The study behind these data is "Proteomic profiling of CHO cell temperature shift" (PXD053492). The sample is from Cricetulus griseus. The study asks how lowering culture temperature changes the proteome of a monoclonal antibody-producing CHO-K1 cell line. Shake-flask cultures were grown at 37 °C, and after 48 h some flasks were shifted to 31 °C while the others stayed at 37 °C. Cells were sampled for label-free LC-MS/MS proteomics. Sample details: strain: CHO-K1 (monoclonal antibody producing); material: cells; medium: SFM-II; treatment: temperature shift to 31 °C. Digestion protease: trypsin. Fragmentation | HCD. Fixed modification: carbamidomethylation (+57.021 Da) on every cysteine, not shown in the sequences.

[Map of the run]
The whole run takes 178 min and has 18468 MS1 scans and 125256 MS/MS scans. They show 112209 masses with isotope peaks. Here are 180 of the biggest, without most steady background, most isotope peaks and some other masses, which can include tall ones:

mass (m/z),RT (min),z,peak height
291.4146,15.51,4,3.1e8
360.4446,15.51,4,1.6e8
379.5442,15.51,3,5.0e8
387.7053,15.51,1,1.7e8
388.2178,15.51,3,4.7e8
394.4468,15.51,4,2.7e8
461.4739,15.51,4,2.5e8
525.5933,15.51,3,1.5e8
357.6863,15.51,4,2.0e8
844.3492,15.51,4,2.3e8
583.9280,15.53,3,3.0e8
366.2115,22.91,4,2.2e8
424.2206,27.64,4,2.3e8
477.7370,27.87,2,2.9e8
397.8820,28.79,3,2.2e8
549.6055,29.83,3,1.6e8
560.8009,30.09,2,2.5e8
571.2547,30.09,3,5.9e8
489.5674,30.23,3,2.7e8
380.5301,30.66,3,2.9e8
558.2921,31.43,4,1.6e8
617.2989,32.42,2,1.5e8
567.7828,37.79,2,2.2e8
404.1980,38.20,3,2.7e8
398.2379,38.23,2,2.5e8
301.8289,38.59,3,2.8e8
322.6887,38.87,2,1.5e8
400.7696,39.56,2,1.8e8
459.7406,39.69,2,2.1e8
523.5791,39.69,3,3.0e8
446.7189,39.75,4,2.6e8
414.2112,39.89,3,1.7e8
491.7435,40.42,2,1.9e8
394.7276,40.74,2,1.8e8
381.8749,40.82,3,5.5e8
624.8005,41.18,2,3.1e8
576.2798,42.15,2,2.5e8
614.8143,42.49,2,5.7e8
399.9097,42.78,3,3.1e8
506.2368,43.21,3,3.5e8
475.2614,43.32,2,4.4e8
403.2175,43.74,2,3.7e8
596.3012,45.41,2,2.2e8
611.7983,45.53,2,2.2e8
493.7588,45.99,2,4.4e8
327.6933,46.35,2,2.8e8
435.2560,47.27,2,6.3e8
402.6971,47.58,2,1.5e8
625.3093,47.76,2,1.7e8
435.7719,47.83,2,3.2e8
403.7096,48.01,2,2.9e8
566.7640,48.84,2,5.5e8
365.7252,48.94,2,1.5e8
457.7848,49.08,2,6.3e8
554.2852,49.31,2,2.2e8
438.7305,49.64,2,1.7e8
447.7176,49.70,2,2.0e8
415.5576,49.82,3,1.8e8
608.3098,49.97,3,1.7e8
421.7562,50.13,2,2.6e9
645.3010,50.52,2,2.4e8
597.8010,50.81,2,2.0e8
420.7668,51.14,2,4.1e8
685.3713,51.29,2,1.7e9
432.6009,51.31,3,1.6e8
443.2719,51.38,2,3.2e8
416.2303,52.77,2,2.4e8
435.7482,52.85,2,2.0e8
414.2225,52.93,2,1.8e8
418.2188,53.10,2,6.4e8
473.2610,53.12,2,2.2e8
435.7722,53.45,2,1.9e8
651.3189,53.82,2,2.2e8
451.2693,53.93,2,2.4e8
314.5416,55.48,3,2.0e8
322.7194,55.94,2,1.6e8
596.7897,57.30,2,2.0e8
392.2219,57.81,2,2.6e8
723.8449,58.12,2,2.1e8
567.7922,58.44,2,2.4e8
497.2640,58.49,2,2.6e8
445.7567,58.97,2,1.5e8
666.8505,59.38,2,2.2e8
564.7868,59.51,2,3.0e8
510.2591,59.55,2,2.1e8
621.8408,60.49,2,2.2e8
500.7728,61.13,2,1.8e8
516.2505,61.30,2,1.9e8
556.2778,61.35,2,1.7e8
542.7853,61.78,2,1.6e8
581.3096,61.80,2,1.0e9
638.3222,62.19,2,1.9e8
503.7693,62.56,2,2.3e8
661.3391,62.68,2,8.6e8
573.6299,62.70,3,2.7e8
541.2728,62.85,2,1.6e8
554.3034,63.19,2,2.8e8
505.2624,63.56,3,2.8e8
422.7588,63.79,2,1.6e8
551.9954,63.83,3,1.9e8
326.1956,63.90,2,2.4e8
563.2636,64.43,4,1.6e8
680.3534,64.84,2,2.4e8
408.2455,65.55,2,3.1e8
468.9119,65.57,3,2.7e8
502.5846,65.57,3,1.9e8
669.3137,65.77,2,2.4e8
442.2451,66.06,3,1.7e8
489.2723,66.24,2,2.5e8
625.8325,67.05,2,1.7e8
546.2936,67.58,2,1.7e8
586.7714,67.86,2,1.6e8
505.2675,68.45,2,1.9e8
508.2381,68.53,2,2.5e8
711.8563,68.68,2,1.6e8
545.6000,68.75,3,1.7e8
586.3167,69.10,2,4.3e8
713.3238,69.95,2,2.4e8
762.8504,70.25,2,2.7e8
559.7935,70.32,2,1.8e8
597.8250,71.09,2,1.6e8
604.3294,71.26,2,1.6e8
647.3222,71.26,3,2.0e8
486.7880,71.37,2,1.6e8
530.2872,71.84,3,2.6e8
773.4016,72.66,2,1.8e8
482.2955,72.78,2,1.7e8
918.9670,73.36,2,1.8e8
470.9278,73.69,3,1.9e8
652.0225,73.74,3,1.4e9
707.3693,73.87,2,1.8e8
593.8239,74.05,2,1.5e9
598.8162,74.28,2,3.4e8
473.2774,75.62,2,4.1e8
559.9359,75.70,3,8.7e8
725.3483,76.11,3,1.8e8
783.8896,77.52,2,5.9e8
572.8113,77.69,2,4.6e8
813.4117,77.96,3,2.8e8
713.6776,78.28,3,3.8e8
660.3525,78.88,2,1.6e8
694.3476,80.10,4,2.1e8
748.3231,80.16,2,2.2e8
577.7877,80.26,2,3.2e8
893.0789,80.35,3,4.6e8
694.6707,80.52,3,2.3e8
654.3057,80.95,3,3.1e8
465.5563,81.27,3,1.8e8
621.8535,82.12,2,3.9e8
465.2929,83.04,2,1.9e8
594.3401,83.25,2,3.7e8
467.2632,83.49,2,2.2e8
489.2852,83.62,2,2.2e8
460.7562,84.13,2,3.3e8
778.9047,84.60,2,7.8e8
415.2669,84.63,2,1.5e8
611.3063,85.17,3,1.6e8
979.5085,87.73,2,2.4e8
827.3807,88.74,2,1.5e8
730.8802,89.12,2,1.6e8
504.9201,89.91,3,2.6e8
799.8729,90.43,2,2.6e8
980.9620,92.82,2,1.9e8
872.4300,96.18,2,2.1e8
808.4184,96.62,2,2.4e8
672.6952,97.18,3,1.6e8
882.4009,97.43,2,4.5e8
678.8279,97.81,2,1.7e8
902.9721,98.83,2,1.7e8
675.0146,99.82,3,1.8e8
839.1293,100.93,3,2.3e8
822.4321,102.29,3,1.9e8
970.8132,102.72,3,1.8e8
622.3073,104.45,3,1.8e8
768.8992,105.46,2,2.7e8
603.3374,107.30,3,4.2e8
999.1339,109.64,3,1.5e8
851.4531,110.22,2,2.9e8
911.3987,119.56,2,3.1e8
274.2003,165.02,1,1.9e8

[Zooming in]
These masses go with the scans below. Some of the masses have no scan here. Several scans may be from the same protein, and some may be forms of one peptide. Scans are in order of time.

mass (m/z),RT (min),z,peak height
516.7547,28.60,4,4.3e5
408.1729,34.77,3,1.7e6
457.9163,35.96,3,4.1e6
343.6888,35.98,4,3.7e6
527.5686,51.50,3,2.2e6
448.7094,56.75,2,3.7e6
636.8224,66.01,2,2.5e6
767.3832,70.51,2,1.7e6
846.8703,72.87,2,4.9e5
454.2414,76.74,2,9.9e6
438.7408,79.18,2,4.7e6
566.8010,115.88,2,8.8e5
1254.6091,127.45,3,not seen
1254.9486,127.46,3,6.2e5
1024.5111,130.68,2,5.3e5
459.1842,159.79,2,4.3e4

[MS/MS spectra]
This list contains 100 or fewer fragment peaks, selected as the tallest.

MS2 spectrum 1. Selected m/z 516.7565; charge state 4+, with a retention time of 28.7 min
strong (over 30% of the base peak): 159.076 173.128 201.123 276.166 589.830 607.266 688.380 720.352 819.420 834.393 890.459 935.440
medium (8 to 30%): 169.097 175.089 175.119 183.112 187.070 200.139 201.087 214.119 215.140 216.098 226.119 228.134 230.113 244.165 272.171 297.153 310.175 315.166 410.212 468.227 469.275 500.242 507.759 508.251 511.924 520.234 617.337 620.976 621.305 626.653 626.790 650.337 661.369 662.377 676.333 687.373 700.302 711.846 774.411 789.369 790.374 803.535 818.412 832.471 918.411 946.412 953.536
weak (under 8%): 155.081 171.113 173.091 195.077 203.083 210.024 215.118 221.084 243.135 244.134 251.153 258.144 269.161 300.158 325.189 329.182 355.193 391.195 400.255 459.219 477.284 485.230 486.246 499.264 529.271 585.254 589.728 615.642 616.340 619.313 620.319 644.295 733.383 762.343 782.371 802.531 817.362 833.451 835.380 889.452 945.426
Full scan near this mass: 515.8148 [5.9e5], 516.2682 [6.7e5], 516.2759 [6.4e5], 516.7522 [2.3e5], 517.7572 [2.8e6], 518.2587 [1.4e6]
Peaks accounted for: 244.165 y2 +PK, 469.275 y4 +PQ, 953.536 y8, 589.830 y10 2+ +PQ, 626.653 y16 3+, 650.337 y17 3+ +A, 187.070 b2 +DA, 355.193 y3-NH3, 789.369 b14-H2O 2+, 159.076 a2, 216.098 a3
Sequence: DAGERNDQPQQDLKPQPK
Confidence in the match: 90%

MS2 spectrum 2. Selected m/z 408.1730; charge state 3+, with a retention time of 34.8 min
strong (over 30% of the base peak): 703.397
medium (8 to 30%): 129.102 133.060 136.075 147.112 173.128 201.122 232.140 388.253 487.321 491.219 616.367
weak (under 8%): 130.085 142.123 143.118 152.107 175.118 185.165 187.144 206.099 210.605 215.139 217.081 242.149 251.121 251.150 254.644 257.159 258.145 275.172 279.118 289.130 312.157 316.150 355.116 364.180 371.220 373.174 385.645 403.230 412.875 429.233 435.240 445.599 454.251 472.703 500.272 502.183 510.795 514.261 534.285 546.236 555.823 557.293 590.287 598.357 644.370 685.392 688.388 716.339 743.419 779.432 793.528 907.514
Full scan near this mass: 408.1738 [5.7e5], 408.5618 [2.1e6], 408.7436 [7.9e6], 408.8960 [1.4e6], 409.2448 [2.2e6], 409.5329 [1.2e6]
Peaks accounted for: 175.118 y1 +R, 232.140 y2 +G, 491.219 y5 +GSD, 590.287 y6 +V, 364.180 y7 2+ +H, 472.703 y9 2+ +GC, 546.236 y10 2+ +F, 279.118 b2 +MF, 251.121 a2
Sequence: MFGCHVGSDGR
Confidence in the match: 90%
Probable co-eluting peptide: ISEVLQK [z=2] - 147.112 y1, 201.122 b2, 275.172 y2, 388.253 y3, 429.233 b4, 487.321 y4, 616.367 y5, 703.397 y6

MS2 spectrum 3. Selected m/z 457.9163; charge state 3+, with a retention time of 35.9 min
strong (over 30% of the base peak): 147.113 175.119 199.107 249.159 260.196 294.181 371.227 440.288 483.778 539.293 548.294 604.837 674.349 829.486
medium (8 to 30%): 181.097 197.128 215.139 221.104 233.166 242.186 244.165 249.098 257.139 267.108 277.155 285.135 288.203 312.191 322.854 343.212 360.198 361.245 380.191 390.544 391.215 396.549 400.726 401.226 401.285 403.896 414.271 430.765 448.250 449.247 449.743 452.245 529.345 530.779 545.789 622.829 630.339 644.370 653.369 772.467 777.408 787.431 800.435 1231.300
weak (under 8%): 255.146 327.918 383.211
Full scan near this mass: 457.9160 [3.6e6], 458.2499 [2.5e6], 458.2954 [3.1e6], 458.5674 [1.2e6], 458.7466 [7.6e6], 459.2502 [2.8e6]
Peaks accounted for: 175.119 y1 +R, 288.203 y2 +L, 401.285 y3 +L, 529.345 y4 +Q, 644.370 y5 +D, 772.467 y6 +K, 829.486 y7 +G, 483.778 y8 2+ +H, 322.854 y8 3+, 548.294 y9 2+ +E, 604.837 y10 2+ +L, 277.155 b2 +YL, 539.293 y9-H2O 2+, 249.159 a2, 452.245 precursor-NH3 3+, 380.191 internal-LEH
Sequence: YLEHGKDQLLR
Confidence in the match: 99%

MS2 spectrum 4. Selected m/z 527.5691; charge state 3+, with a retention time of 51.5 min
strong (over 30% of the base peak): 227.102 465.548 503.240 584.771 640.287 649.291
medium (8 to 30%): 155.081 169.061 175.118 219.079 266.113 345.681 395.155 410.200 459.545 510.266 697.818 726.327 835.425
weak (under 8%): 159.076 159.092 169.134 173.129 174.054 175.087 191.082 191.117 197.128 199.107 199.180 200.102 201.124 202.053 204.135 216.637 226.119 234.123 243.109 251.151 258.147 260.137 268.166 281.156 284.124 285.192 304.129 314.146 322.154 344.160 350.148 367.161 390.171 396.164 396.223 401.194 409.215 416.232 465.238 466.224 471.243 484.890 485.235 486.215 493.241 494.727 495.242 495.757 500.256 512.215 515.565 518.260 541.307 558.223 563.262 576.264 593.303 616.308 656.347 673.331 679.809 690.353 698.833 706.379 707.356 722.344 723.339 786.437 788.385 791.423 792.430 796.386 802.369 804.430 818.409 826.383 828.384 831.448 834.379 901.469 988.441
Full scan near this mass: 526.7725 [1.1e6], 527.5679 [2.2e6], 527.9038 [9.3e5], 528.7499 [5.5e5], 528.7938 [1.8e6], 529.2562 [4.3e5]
Peaks accounted for: 175.118 y1 +R, 216.637 y3 2+ +TR, 281.156 y4 2+ +E, 690.353 y5 +E, 345.681 y5 2+, 410.200 y6 2+ +E, 503.240 y7 2+ +W, 584.771 y8 2+ +Y, 649.291 y9 2+ +E, 697.818 y10 2+ +P, 465.548 y10 3+, 726.327 y11 2+ +G, 284.124 b3 +EGP, 673.331 y5-NH3, 802.369 y6-NH3, 401.194 y6-H2O 2+, 988.441 y7-NH3, 494.727 y7-NH3 2+, 576.264 y8-NH3 2+, 640.287 y9-H2O 2+, 169.061 b2-H2O, 266.113 b3-H2O, 395.155 b4-H2O, 558.223 b5-H2O, 159.076 a2, 155.081 internal-GP, 199.107 internal-PE-CO, 227.102 internal-PE, 322.154 internal-YW-CO, 350.148 internal-YW, 159.092 immonium W
Sequence: EGPEYWEEETRR
Confidence in the match: 99%

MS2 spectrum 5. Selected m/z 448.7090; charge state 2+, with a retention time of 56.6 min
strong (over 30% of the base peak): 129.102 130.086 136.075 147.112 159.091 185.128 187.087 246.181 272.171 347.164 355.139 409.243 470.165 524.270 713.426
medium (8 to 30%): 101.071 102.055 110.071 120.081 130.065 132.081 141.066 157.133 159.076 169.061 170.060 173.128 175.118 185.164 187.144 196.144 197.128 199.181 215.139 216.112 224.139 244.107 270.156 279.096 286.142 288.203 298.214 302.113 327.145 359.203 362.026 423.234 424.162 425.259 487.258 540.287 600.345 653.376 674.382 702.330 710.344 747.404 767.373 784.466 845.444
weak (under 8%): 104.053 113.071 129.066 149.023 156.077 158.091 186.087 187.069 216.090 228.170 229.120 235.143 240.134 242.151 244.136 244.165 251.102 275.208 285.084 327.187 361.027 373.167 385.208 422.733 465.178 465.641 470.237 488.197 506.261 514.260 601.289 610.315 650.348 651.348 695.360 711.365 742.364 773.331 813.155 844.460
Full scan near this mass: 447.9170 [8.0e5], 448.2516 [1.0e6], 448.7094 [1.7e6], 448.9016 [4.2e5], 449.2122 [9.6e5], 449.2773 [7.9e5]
Peaks accounted for: 147.112 y1 +K, 246.181 y2 +V, 409.243 y3 +Y, 524.270 y4 +D, 710.344 y5 +W, 767.373 y6 +G, 187.069 b2 +EG, 129.102 y1-H2O, 130.086 y1-NH3, 228.170 y2-H2O, 506.261 y4-H2O, 347.164 y5-NH3 2+, 169.061 b2-H2O, 355.139 b3-H2O, 470.165 b4-H2O, 102.055 a1, 159.076 a2, 465.178 internal-WDY, 136.075 immonium Y, 159.091 immonium W
Sequence: EGWDYVK
Confidence in the match: 99%
Probable co-eluting peptide: LALIQPSR [z=2] - 175.118 y1, 185.128 b2, 298.214 b3, 359.203 y3, 487.258 y4, 600.345 y5, 713.426 y6, 784.466 y7

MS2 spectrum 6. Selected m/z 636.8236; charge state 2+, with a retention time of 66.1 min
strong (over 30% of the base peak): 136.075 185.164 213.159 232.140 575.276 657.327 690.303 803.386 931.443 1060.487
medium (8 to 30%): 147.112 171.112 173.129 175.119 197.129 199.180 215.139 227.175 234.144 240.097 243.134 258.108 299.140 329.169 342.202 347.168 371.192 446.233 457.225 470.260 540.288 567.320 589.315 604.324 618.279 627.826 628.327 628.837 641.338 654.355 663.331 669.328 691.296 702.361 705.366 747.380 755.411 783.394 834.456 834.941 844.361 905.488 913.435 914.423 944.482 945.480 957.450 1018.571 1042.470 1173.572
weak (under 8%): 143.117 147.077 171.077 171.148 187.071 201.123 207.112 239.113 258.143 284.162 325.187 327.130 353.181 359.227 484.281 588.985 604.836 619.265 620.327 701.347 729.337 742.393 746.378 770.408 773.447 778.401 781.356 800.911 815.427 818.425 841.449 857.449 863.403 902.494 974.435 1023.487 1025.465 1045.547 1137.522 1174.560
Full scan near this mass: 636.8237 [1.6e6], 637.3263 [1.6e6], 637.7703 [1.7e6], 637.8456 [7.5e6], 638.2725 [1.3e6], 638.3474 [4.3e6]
Peaks accounted for: 175.119 y1 +R, 232.140 y2 +G, 347.168 y3 +D, 446.233 y4 +V, 575.276 y5 +E, 690.303 y6 +D, 803.386 y7 +L, 931.443 y8 +Q, 1060.487 y9 +E, 1173.572 y10 +L, 213.159 b2 +VL, 342.202 b3 +E, 470.260 b4 +Q, 913.435 y8-H2O, 914.423 y8-NH3, 457.225 y8-H2O 2+, 1042.470 y9-H2O, 1023.487 b9-H2O, 185.164 a2, 215.139 internal-LE-CO, 240.097 internal-EQ-H2O, 243.134 internal-LE, 258.108 internal-EQ, 353.181 internal-LEQ-H2O, 371.192 internal-LEQ
Sequence: VLEQLDEVDGR
Confidence in the match: 99%
Probable co-eluting peptide: VVRPDSELGERPPEDNQSFQYDHEAFLGKEDSK [z=6] - 147.112 y1, 234.144 y2, 567.320 b5, 654.355 b6, 663.331 y6, 783.394 b7

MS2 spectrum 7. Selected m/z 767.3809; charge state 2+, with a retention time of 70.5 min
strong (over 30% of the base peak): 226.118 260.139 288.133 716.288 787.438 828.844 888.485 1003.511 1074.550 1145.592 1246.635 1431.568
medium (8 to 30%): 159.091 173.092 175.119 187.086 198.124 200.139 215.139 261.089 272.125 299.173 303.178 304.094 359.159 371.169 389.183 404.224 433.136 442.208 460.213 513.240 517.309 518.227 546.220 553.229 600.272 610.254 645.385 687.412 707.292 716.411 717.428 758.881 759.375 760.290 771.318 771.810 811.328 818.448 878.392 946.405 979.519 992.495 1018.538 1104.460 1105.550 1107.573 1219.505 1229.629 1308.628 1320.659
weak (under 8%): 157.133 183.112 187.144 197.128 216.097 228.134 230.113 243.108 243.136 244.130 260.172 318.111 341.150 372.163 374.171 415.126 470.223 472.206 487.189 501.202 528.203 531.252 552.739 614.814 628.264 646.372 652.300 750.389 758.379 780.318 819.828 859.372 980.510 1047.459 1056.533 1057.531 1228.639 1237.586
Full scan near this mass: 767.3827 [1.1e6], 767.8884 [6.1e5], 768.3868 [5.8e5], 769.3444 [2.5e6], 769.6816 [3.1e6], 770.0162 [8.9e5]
Peaks accounted for: 175.119 y1 +R, 303.178 y2 +Q, 404.224 y3 +T, 517.309 y4 +I, 716.411 y6 +AQ, 787.438 y7 +A, 888.485 y8 +T, 1003.511 y9 +D, 1074.550 y10 +A, 1145.592 y11 +A, 1246.635 y12 +T, 288.133 b2 +TW, 389.183 b3 +T, 460.213 b4 +A, 531.252 b5 +A, 1056.533 y10-H2O, 1057.531 y10-NH3, 1228.639 y12-H2O, 614.814 y12-H2O 2+, 371.169 b3-H2O, 442.208 b4-H2O, 513.240 b5-H2O, 628.264 b6-H2O, 260.139 a2, 758.379 precursor-H2O 2+, 758.881 precursor-NH3 2+, 173.092 internal-TA, 187.144 internal-IT-CO, 197.128 internal-IT-H2O, 215.139 internal-IT, 226.118 internal-TAA-H2O, 230.113 internal-TQ, 244.130 internal-TAA, 159.091 immonium W
Sequence: TWTAADTAAQITQR
Confidence in the match: 99%
Probable co-eluting peptide: DGMELVPQPDDGTSVCQCHR [z=3] - 304.094 b3, 433.136 b4, 472.206 y3, 546.220 b5, 760.290 y5, 1104.460 y9, 1431.568 y12

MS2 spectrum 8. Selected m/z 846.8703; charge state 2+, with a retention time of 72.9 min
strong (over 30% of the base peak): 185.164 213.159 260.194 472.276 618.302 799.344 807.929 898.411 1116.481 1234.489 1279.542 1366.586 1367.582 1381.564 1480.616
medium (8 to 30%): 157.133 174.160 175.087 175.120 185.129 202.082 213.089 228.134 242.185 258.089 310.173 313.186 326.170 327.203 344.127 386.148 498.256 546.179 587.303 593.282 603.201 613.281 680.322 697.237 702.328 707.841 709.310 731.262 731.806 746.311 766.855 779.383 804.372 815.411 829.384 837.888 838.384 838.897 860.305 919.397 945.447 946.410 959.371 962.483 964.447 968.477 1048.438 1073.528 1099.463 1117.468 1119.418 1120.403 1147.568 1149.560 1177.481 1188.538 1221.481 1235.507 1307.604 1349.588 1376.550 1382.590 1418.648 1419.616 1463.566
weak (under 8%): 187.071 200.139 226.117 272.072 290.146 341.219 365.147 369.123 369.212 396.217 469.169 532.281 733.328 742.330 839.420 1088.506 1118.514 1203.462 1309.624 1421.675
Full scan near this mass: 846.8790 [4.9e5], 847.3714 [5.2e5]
Peaks accounted for: 260.194 y2 +LK, 472.276 y4 +PD, 587.303 y5 +D, 702.328 y6 +D, 815.411 y7 +L, 962.483 y8 +F, 1147.568 y10 +GQ, 1307.604 y11 +C, 766.855 y13 2+ +PQ, 258.089 b2 +CP, 386.148 b3 +Q, 546.179 b4 +C, 603.201 b5 +G, 731.262 b6 +Q, 1221.481 b10, 242.185 y2-H2O, 945.447 y8-NH3, 1073.528 y9-NH3, 369.123 b3-NH3, 860.305 b7-H2O, 1203.462 b10-H2O, 326.170 internal-PDL
Sequence: CPQCGQFLDDPDLK
Confidence in the match: 99%

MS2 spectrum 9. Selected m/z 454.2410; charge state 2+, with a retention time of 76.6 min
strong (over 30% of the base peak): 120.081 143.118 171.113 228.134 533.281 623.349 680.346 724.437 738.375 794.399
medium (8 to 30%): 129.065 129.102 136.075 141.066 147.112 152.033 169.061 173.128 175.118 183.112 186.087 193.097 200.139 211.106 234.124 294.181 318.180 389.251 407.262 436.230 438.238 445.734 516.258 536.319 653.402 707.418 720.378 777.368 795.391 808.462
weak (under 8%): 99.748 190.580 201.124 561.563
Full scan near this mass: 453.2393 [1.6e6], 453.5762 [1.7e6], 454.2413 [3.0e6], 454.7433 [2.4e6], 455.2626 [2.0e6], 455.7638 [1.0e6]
Peaks accounted for: 175.118 y1 +R, 436.230 y3 +NF, 533.281 y4 +P, 680.346 y5 +F, 794.399 y6 +N, 228.134 b2 +IN, 516.258 y4-NH3, 777.368 y6-NH3, 211.106 b2-NH3, 200.139 a2, 120.081 immonium F
Sequence: INFPNFR
Confidence in the match: 99%

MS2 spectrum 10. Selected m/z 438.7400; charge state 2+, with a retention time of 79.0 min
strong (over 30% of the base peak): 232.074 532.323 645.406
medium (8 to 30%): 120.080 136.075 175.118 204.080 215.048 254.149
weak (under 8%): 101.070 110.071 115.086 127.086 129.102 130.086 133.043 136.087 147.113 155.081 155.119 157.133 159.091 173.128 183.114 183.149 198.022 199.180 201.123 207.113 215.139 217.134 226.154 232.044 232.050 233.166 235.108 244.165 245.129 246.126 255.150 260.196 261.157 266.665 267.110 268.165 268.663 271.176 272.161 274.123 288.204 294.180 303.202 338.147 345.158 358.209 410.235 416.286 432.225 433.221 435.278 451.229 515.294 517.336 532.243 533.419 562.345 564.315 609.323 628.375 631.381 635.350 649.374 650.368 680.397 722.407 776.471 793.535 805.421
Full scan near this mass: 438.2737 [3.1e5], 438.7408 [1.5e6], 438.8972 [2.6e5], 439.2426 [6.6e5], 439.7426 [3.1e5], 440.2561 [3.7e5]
Peaks accounted for: 175.118 y1 +R, 288.204 y2 +L, 532.323 y4 +PF, 266.665 y4 2+, 645.406 y5 +I, 232.074 b2 +AC, 345.158 b3 +I, 271.176 y2-NH3, 515.294 y4-NH3, 628.375 y5-NH3, 204.080 a2, 217.134 internal-PF-CO, 233.166 internal-FL-CO, 245.129 internal-PF, 246.126 internal-CI-CO, 261.157 internal-FL, 274.123 internal-CI, 358.209 internal-IPF, 120.080 immonium F, 133.043 immonium C(cam)
Sequence: ACIPFLR
Confidence in the match: 98%

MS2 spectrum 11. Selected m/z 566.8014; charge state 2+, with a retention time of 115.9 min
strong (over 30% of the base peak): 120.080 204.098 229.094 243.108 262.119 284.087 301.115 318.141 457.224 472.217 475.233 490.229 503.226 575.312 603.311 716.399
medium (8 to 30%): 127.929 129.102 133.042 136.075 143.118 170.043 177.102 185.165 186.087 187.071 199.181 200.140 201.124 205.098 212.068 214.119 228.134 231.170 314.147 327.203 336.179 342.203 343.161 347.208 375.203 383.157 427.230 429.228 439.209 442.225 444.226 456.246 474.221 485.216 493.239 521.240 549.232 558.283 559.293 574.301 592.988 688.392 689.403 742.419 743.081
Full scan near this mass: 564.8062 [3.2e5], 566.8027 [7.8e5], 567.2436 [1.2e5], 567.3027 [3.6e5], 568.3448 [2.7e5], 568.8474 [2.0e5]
Peaks accounted for: 204.098 y2 +NA, 318.141 y3 +N, 205.098 b2 +FG, 262.119 b3 +G, 375.203 b4 +I, 490.229 b5 +D, 603.311 b6 +I, 716.399 b7 +L, 186.087 y2-H2O, 187.071 y2-NH3, 301.115 y3-NH3, 472.217 b5-H2O, 177.102 a2, 347.208 a4, 228.134 internal-GGI, 327.203 internal-LVN, 342.203 internal-IDI, 343.161 internal-GGID, 120.080 immonium F
Sequence: FGGIDILVNNA
Confidence in the match: 99%

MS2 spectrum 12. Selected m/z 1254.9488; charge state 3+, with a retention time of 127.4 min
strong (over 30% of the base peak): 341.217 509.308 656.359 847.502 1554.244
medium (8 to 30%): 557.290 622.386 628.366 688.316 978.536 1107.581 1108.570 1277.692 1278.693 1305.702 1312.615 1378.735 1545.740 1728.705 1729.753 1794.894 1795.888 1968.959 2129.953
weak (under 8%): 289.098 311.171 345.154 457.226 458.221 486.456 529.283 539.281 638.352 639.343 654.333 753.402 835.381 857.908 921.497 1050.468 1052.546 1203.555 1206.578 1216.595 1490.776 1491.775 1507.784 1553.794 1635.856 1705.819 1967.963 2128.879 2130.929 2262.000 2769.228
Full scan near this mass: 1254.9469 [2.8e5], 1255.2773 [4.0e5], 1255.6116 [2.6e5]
Peaks accounted for: 341.217 y3 +PPK, 509.308 y5 +PA, 622.386 y6 +L, 847.502 y8 +PQ, 978.536 y9 +M, 1107.581 y10 +E, 1277.692 y12 +GL, 639.343 y12 2+, 1378.735 y13 +T, 1507.784 y14 +Q(deam), 1635.856 y15 +Q, 1795.888 y16 +C, 1554.244 y27 2+, 458.221 b4, 557.290 b5 +V, 656.359 b6 +V, 753.402 b7 +P, 921.497 b9 +PA, 1052.546 b10 +M, 1705.819 b15, 1967.963 b17 +YV, 1490.776 y14-NH3, 1545.740 y27-NH3 2+, 311.171 b3-H2O, 539.281 b5-H2O, 638.352 b6-H2O, 628.366 a6, 289.098 internal-CQ, 457.226 internal-EEVV, 1278.693 y12 iso1, 1491.775 y14-NH3 iso1, 1968.959 b17 iso1
Sequence: KAEEVVPPAMYQFSQYVCQQ(deam)TGLEMPQLPAPPK
Confidence in the match: 65%
Also possible: KAEEVVPPAMYQFSQYVCQQTGLEMPQLPAPPK isolated at M+1 - 25%; KAEEVVPPAMYQFSQYVCQ(deam)QTGLEMPQLPAPPK - 5%

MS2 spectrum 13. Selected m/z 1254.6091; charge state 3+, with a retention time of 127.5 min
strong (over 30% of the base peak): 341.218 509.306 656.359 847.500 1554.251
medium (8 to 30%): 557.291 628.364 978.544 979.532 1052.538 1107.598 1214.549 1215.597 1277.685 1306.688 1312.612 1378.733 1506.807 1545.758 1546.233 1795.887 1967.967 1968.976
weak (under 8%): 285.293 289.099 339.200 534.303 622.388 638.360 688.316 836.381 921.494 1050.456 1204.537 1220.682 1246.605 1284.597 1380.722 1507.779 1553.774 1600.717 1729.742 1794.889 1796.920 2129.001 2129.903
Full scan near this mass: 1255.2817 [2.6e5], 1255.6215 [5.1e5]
Peaks accounted for: 341.218 y3 +PPK, 509.306 y5 +PA, 622.388 y6 +L, 847.500 y8 +PQ, 978.544 y9 +M, 1107.598 y10 +E, 1220.682 y11 +L, 1277.685 y12 +G, 1378.733 y13 +T, 1506.807 y14 +Q, 1794.889 y16 +CQ, 1553.774 y27 2+, 557.291 b5, 656.359 b6 +V, 921.494 b9 +PPA, 1052.538 b10 +M, 1215.597 b11 +Y, 1967.967 b17, 638.360 b6-H2O, 628.364 a6, 339.200 internal-PQL, 1795.887 y16 iso1, 1968.976 b17 iso1
Sequence: KAEEVVPPAMYQFSQYVCQQTGLEMPQLPAPPK
Confidence in the match: 99%

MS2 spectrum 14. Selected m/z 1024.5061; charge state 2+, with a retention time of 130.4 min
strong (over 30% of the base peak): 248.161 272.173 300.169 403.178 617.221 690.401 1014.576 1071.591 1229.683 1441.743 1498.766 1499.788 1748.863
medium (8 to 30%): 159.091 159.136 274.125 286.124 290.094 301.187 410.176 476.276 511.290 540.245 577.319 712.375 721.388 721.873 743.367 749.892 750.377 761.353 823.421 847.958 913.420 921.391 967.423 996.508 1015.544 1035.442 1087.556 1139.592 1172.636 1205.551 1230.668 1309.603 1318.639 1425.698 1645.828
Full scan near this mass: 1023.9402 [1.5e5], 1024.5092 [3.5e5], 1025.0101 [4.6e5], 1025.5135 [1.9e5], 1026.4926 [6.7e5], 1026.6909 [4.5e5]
Peaks accounted for: no assignments
Sequence: unknown

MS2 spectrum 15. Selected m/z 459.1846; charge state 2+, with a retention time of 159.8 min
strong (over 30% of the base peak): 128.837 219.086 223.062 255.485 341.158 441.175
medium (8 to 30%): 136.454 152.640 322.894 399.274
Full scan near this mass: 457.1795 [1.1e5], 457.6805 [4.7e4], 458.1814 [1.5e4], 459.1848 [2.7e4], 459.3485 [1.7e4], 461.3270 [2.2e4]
Peaks accounted for: no assignments
Sequence: no peptide assigned

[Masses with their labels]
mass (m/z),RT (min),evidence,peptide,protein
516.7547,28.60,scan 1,DAGERNDQPQQDLKPQPK,Golgi membrane protein 1 (A0A8C2MS86)
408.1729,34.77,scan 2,MFGCHVGSDGR,Ig-like domain-containing protein (A0A8C2QKK7)
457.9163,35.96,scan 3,YLEHGKDQLLR,Ig-like domain-containing protein (A0A8C2QKK7)
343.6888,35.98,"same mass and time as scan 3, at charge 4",YLEHGKDQLLR,Ig-like domain-containing protein (A0A8C2QKK7)
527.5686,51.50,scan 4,EGPEYWEEETRR,a variant or close relative of Ig-like domain-containing protein (A0A8C2QKK7)
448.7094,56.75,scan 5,EGWDYVK,Micos13
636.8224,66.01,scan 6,VLEQLDEVDGR,Dnmt1
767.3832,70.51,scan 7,TWTAADTAAQITQR,a variant or close relative of Ig-like domain-containing protein (A0A8C2QKK7)
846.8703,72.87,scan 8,CPQCGQFLDDPDLK,Dnmt1
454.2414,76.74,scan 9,INFPNFR,Micos13
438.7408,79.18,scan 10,ACIPFLR,Hydroxysteroid dehydrogenase-like protein 2 (G3HPK0)
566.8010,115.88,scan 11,FGGIDILVNNA,Hydroxysteroid dehydrogenase-like protein 2 (G3HPK0)
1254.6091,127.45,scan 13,KAEEVVPPAMYQFSQYVCQQTGLEMPQLPAPPK,Micos13
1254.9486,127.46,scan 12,KAEEVVPPAMYQFSQYVCQQ(deam)TGLEMPQLPAPPK (modification uncertain),Micos13
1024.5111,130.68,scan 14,unassigned,-
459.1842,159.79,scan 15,unassigned,-

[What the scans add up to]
- Scans 2, 3, 4 and 7: 4 peptides of Ig-like domain-containing protein (A0A8C2QKK7) or of its close relatives.
- Scans 5, 9, 12 and 13: 3 peptides of MICOS complex subunit MIC13 (Micos13, G3HCJ0). These scans cover residues 43-82 and 109-115 of its 119 residues.
- Scans 6 and 8: 2 peptides of DNA (cytosine-5)-methyltransferase (Dnmt1, A0A9J7FUZ5). These scans cover residues 349-362 and 907-917 of its 1613 residues.
- Scans 10 and 11: 2 peptides of Hydroxysteroid dehydrogenase-like protein 2 (I79_012714, G3HPK0). These scans cover residues 92-102 and 135-141 of its 515 residues.